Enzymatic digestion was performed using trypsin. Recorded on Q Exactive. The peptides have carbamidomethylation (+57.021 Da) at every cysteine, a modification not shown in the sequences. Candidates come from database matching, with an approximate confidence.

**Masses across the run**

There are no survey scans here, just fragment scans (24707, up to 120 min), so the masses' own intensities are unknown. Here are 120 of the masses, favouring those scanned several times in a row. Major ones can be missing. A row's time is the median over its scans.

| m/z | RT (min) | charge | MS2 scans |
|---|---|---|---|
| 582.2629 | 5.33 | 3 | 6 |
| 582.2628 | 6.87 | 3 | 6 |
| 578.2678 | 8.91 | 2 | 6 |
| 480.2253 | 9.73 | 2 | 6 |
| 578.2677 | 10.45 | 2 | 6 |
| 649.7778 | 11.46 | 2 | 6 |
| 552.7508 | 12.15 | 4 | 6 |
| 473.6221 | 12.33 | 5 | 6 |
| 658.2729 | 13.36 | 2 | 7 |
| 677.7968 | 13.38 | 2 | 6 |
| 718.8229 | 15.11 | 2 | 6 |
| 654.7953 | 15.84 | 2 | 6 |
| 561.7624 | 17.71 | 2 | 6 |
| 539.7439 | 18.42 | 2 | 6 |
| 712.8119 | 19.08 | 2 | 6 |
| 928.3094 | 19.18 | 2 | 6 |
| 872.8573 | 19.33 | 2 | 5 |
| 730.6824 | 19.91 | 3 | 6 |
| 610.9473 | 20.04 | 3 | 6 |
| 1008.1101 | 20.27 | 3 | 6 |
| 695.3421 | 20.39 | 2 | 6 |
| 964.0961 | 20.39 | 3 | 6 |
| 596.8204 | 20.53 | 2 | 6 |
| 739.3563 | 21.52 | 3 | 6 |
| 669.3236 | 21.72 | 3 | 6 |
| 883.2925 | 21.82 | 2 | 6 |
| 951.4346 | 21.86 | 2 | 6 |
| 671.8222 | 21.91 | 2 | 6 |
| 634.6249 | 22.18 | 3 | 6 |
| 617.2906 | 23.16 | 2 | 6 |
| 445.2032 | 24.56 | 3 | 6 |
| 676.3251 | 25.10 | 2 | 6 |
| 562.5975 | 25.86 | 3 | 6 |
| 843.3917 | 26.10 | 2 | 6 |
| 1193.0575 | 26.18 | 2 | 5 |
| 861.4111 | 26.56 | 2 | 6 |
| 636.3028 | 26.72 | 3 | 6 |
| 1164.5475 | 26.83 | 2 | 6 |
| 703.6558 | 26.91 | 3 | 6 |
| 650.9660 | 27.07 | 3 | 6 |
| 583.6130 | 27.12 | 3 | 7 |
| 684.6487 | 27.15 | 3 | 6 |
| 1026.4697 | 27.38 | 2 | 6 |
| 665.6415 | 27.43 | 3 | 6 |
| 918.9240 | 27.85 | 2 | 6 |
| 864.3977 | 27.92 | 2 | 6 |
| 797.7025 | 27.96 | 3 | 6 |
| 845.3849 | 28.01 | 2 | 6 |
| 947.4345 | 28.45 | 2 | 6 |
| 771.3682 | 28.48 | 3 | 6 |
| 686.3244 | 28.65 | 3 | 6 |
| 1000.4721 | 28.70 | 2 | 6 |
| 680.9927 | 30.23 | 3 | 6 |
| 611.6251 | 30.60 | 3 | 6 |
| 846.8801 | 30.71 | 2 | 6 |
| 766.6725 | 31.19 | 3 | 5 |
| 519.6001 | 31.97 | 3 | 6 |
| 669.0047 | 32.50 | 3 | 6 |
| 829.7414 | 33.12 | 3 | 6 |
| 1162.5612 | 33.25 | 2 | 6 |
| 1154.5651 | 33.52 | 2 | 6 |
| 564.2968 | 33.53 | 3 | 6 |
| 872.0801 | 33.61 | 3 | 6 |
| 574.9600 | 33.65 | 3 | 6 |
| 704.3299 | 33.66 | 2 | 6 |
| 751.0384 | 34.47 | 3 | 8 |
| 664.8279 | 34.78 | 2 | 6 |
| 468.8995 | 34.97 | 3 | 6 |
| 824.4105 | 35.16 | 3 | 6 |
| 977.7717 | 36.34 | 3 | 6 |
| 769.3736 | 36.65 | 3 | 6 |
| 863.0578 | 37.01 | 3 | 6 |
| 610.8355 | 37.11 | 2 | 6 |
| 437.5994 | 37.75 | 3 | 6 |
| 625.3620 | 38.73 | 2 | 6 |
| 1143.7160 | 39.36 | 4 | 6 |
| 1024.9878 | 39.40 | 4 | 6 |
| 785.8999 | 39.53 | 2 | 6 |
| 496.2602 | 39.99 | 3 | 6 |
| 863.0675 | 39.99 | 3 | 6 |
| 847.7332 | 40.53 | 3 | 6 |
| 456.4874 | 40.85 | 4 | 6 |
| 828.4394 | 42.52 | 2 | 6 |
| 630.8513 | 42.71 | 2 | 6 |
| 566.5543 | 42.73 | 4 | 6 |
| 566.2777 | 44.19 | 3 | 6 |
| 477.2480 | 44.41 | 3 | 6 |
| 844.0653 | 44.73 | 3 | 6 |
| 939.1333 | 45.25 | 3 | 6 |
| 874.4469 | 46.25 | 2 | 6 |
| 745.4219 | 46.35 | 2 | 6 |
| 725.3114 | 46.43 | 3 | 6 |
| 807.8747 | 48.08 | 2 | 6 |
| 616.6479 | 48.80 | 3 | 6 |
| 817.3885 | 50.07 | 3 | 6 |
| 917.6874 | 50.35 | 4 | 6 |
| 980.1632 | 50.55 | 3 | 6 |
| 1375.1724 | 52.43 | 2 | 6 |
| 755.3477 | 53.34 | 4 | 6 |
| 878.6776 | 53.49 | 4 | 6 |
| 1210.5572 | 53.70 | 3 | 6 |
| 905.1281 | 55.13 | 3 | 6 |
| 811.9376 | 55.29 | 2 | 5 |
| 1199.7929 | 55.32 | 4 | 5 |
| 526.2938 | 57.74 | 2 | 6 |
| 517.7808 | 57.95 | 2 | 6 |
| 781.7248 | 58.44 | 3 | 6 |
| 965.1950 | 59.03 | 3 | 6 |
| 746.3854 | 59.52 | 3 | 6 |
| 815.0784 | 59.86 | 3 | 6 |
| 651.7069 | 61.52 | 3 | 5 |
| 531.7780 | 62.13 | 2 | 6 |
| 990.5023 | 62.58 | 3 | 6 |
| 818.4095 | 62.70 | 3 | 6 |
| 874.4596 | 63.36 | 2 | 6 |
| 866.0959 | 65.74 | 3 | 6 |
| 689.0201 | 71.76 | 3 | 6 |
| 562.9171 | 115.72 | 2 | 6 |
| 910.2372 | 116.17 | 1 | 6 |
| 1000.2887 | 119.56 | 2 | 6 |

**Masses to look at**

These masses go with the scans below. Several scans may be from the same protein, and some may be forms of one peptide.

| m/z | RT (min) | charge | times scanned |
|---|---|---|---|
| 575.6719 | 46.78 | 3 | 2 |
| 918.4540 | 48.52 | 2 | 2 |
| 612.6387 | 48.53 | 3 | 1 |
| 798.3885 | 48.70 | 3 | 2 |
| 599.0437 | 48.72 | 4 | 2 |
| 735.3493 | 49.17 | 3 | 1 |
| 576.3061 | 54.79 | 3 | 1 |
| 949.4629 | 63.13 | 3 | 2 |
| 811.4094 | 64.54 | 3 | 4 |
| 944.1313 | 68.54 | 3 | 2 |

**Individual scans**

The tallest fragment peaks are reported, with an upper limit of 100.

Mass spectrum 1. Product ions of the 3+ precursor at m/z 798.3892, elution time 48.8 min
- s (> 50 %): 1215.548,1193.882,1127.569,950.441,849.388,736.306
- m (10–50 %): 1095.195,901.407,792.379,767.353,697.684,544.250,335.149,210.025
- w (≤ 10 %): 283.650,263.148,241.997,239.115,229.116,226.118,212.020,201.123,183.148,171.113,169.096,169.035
Fragment matches: 335.149 (y2 +CR) | 736.306 (y6) | 849.388 (y7 +I) | 950.441 (y8 +T) | 544.250 (y9^2 +H) | 1215.548 (y11 +GA) | 171.113 (b2 +GL) | 792.379 (prec-18^3) | 201.123 (internal-VT) | 229.116 (internal-LD) | 239.115 (internal-HT)
First choice: GLDDHDLVTLVGAHTIGQTDCR
Confidence: 90%
Not ruled out: nothing close

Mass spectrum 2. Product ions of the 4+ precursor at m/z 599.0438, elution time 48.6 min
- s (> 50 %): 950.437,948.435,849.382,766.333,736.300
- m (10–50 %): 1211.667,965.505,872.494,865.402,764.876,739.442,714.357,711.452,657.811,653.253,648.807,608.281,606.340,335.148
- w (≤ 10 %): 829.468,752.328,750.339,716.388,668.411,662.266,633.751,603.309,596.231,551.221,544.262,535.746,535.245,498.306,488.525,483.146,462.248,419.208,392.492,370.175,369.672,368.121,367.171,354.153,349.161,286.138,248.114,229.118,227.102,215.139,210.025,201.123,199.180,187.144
The same neutral mass as scan 1, at another charge and at about the same time. The peaks in common include that scan's y2, y6, y7 and y8.
Fragment matches: 335.148 (y2 +CR) | 551.221 (y4 +TD) | 736.300 (y6 +GQ) | 849.382 (y7 +I) | 950.437 (y8 +T) | 608.281 (y11^2 +GAH) | 657.811 (y12^2 +V) | 714.357 (y13^2 +L) | 764.876 (y14^2 +T) | 286.138 (b3 +GLD) | 653.253 (b6 +DHD) | 766.333 (b7 +L) | 865.402 (b8 +V) | 535.245 (y9-18^2) | 648.807 (y12-18^2) | 948.435 (b9-18) | 187.144 (internal-TL-28) | 201.123 (internal-VT) | 215.139 (internal-TL) | 229.118 (internal-LD) | 367.171 (internal-GAHT) | 368.121 (internal-DDH) | 483.146 (internal-DDHD)
First choice: GLDDHDLVTLVGAHTIGQTDCR
Confidence: 99%
Not ruled out: nothing close

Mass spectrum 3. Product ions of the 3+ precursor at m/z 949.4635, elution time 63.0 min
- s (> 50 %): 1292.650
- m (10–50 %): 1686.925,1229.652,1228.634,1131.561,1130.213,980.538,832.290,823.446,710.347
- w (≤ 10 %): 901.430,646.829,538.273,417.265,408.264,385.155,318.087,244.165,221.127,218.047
Fragment matches: 244.165 (y2 +PK) | 538.273 (y4 +FM(ox)) | 710.347 (y6 +TA) | 823.446 (y7 +I) | 1292.650 (y12) | 646.829 (y12^2) | 221.127 (a2)
First choice: TFAENVQSGLTVFCPTDGVITAFM(ox)PK
Confidence: 60%
Not ruled out: nothing close

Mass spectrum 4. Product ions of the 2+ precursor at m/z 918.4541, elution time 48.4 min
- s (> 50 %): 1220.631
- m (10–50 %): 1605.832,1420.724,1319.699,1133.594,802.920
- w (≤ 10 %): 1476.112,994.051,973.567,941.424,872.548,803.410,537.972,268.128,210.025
Fragment matches: 973.567 (y9) | 1133.594 (y10 +C) | 1220.631 (y11 +S) | 1319.699 (y12 +V) | 802.920 (y15^2 +PST)
First choice: ACPSTVSCTDILTLAAR
Confidence: 90%
Not ruled out: nothing close

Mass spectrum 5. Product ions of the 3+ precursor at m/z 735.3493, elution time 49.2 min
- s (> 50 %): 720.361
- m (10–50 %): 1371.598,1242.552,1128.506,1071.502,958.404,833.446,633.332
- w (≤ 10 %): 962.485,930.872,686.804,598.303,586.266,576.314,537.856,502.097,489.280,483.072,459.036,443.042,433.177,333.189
Fragment matches: 333.189 (y3 +GTR) | 489.280 (y5 +GV) | 576.314 (y6 +S) | 633.332 (y7 +G) | 720.361 (y8 +S) | 833.446 (y9 +L) | 962.485 (y10 +E) | 586.266 (b5) | 958.404 (b8 +GWE) | 1071.502 (b9 +L) | 1128.506 (b10 +G) | 1242.552 (b11 +N) | 1371.598 (b12 +E)
First choice: GYDIHGWELGNELSGSGVGTR
Confidence: 99%
Not ruled out: nothing close

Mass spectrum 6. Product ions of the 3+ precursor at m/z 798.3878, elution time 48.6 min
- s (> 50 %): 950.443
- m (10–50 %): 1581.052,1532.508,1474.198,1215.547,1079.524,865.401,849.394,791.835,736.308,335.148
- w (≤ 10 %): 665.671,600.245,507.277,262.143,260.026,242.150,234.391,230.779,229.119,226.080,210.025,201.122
Same precursor as scan 1 and at about the same time. Recurring here: that scan's y2, y6, y7, y8 and y11.
Fragment matches: 335.148 (y2 +CR) | 736.308 (y6) | 849.394 (y7 +I) | 950.443 (y8 +T) | 1215.547 (y11 +GAH) | 865.401 (b8) | 1079.524 (b10 +TL) | 201.122 (internal-VT) | 229.119 (internal-LD)
First choice: GLDDHDLVTLVGAHTIGQTDCR
Confidence: 90%
Not ruled out: nothing close

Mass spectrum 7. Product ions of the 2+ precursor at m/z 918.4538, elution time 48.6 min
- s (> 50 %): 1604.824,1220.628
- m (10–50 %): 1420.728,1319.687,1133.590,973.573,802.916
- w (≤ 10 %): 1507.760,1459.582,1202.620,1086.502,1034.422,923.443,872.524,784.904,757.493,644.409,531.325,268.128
Same precursor as scan 4 and at about the same time. The peaks in common include that scan's y9, y10, y11, y12 and y15^2.
Fragment matches: 531.325 (y5) | 644.409 (y6 +L) | 757.493 (y7 +I) | 872.524 (y8 +D) | 973.573 (y9 +T) | 1133.590 (y10 +C) | 1220.628 (y11 +S) | 1319.687 (y12 +V) | 1420.728 (y13 +T) | 1507.760 (y14 +S) | 1604.824 (y15 +P) | 802.916 (y15^2) | 1202.620 (y11-18)
First choice: ACPSTVSCTDILTLAAR
Confidence: 99%
Not ruled out: nothing close

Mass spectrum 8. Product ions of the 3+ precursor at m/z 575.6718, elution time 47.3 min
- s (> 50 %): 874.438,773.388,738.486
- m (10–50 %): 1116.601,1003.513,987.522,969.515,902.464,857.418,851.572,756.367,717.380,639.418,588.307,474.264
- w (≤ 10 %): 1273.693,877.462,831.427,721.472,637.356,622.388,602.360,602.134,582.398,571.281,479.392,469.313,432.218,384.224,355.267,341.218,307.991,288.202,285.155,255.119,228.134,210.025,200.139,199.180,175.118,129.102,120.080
Fragment matches: 175.118 (y1 +R) | 288.202 (y2 +I) | 474.264 (y4 +GE) | 588.307 (y5 +N) | 773.388 (y7 +GQ) | 874.438 (y8 +T) | 987.522 (y9 +L) | 355.267 (b3 +KLI) | 469.313 (b4 +N) | 582.398 (b5 +I) | 639.418 (b6 +G) | 738.486 (b7 +V) | 851.572 (b8 +L) | 571.281 (y5-17) | 756.367 (y7-17) | 857.418 (y8-17) | 969.515 (y9-18) | 622.388 (b6-17) | 200.139 (internal-IN-28) | 228.134 (internal-IN) | 285.155 (internal-NIG) | 341.218 (internal-LIN) | 384.224 (internal-NIGV)
First choice: KLINIGVLTGQNGEIR
Confidence: 99%
Not ruled out: nothing close

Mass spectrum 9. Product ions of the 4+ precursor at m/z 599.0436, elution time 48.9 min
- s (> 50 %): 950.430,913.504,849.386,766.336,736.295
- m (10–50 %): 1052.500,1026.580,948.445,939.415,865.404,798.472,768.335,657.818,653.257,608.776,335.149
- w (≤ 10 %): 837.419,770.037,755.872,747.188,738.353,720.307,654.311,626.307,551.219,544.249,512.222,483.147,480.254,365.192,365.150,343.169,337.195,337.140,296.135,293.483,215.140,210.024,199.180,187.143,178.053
The same neutral mass as scan 1, in a different charge state and at about the same time. Shared peaks include scan 1's y2, y6, y7, y8 and y9^2.
Fragment matches: 335.149 (y2 +CR) | 551.219 (y4 +TD) | 736.295 (y6 +GQ) | 849.386 (y7 +I) | 950.430 (y8 +T) | 544.249 (y9^2 +H) | 657.818 (y12^2 +VGA) | 653.257 (b6) | 766.336 (b7 +L) | 865.404 (b8 +V) | 755.872 (y14-18^2) | 948.445 (b9-18) | 187.143 (internal-TL-28) | 215.140 (internal-TL) | 365.192 (internal-VGAH) | 483.147 (internal-DDHD)
First choice: GLDDHDLVTLVGAHTIGQTDCR
Confidence: 90%
Not ruled out: nothing close

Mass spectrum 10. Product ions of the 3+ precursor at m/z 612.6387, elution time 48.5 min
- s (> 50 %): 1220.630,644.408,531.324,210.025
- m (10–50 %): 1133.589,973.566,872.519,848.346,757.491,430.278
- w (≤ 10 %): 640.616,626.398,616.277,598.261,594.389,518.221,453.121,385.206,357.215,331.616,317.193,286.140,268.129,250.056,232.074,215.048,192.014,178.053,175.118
The same neutral mass as scan 4, at another charge and at about the same time. Shared peaks include scan 4's y9, y10 and y11.
Fragment matches: 175.118 (y1 +R) | 317.193 (y3 +AA) | 430.278 (y4 +L) | 531.324 (y5 +T) | 644.408 (y6 +L) | 757.491 (y7 +I) | 872.519 (y8 +D) | 973.566 (y9 +T) | 1133.589 (y10 +C) | 1220.630 (y11 +S) | 232.074 (b2 +AC) | 616.277 (b6) | 626.398 (y6-18) | 598.261 (b6-18) | 268.129 (internal-PST-18) | 286.140 (internal-PST) | 357.215 (internal-TLAA) | 385.206 (internal-PSTV)
First choice: ACPSTVSCTDILTLAAR
Confidence: 99%
Not ruled out: nothing close

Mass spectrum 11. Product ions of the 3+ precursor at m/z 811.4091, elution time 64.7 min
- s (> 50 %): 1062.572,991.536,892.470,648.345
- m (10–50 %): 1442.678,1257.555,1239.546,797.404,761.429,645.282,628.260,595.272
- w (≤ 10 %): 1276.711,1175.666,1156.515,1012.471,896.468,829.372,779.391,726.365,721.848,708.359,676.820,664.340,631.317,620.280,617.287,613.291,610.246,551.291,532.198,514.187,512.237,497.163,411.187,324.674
Fragment matches: 551.291 (y4) | 648.345 (y5 +P) | 324.674 (y5^2) | 761.429 (y6 +I) | 892.470 (y7 +M) | 991.536 (y8 +V) | 1062.572 (y9 +A) | 1175.666 (y10 +L) | 1276.711 (y11 +T) | 532.198 (b6) | 645.282 (b7 +I) | 829.372 (b9 +PS) | 1156.515 (b12 +PTE) | 1257.555 (b13 +T) | 631.317 (y5-17) | 514.187 (b6-18) | 628.260 (b7-17) | 1239.546 (b13-18) | 617.287 (a7) | 512.237 (internal-PSPTE)
First choice: SGANSDIPSPTETLAVMIPQFTR
Confidence: 99%
Not ruled out: nothing close

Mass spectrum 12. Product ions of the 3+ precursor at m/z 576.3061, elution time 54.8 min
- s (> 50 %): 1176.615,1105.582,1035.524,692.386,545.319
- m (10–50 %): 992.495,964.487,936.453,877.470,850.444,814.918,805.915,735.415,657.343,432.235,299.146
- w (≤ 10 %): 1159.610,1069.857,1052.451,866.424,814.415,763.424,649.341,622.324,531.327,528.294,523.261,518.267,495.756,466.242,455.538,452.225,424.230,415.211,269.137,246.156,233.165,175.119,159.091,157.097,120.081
Fragment matches: 175.119 (y1 +R) | 246.156 (y2 +A) | 432.235 (y3 +W) | 545.319 (y4 +L) | 692.386 (y5 +F) | 763.424 (y6 +A) | 877.470 (y7 +N) | 992.495 (y8 +D) | 1105.582 (y9 +L) | 1176.615 (y10 +A) | 657.343 (y11^2 +H) | 814.415 (y15^2) | 157.097 (b2 +VG) | 622.324 (b7) | 735.415 (b8 +L) | 850.444 (b9 +D) | 964.487 (b10 +N) | 1035.524 (b11 +A) | 518.267 (b11^2) | 415.211 (y3-17) | 528.294 (y4-17) | 805.915 (y15-17^2) | 120.081 (imm. F) | 159.091 (imm. W)
First choice: VGGSLHALDNAFLWAR
Confidence: 99%
Not ruled out: nothing close

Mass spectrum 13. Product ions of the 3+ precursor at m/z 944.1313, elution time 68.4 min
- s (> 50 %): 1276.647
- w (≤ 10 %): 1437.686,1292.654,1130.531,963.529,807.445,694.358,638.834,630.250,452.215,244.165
Fragment matches: 244.165 (y2 +PK) | 694.358 (y6) | 807.445 (y7 +I) | 963.529 (y9 +GV) | 1276.647 (y12 +PTD) | 638.834 (y12^2) | 1130.531 (b11-18)
First choice: TFAENVQSGLTVFCPTDGVITAFMPK
Confidence: 60%
Not ruled out: nothing close

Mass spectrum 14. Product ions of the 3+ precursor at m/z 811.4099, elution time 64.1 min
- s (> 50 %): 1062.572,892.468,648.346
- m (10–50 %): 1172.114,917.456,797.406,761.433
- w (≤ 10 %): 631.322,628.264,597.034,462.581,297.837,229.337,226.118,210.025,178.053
The same precursor as scan 11. Shared peaks include scan 11's y5, y6, y7 and y9.
Fragment matches: 648.346 (y5) | 761.433 (y6 +I) | 892.468 (y7 +M) | 1062.572 (y9 +AV) | 631.322 (y5-17) | 628.264 (b7-17) | 226.118 (internal-PQ)
First choice: SGANSDIPSPTETLAVMIPQFTR
Confidence: 60%
Not ruled out: nothing close

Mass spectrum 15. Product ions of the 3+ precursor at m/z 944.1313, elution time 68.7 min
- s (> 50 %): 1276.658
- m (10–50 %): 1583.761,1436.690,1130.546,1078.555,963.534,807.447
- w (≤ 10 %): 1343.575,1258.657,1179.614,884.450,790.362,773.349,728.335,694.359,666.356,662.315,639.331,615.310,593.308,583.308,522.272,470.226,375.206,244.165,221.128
Fragment matches: 244.165 (y2 +PK) | 375.206 (y3 +M) | 522.272 (y4 +F) | 593.308 (y5 +A) | 694.359 (y6 +T) | 807.447 (y7 +I) | 963.534 (y9 +GV) | 1078.555 (y10 +D) | 1179.614 (y11 +T) | 1276.658 (y12 +P) | 1436.690 (y13 +C) | 1583.761 (y14 +F) | 662.315 (b6) | 790.362 (b7 +Q) | 1258.657 (y12-18) | 773.349 (b7-17) | 1130.546 (b11-18) | 221.128 (a2) | 470.226 (internal-PTDGV) | 583.308 (internal-PTDGVI)
First choice: TFAENVQSGLTVFCPTDGVITAFMPK
Confidence: 99%
Not ruled out: nothing close

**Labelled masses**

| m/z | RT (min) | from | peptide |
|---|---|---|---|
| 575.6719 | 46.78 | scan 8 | KLINIGVLTGQNGEIR |
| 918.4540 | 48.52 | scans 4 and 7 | ACPSTVSCTDILTLAAR |
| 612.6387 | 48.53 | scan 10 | ACPSTVSCTDILTLAAR |
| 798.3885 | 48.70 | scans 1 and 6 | GLDDHDLVTLVGAHTIGQTDCR |
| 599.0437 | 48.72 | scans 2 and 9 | GLDDHDLVTLVGAHTIGQTDCR |
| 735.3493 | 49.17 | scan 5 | GYDIHGWELGNELSGSGVGTR |
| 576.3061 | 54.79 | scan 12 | VGGSLHALDNAFLWAR |
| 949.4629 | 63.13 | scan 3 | TFAENVQSGLTVFCPTDGVITAFM(ox)PK (uncertain) |
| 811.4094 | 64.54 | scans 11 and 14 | SGANSDIPSPTETLAVMIPQFTR |
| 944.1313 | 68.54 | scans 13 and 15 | TFAENVQSGLTVFCPTDGVITAFMPK |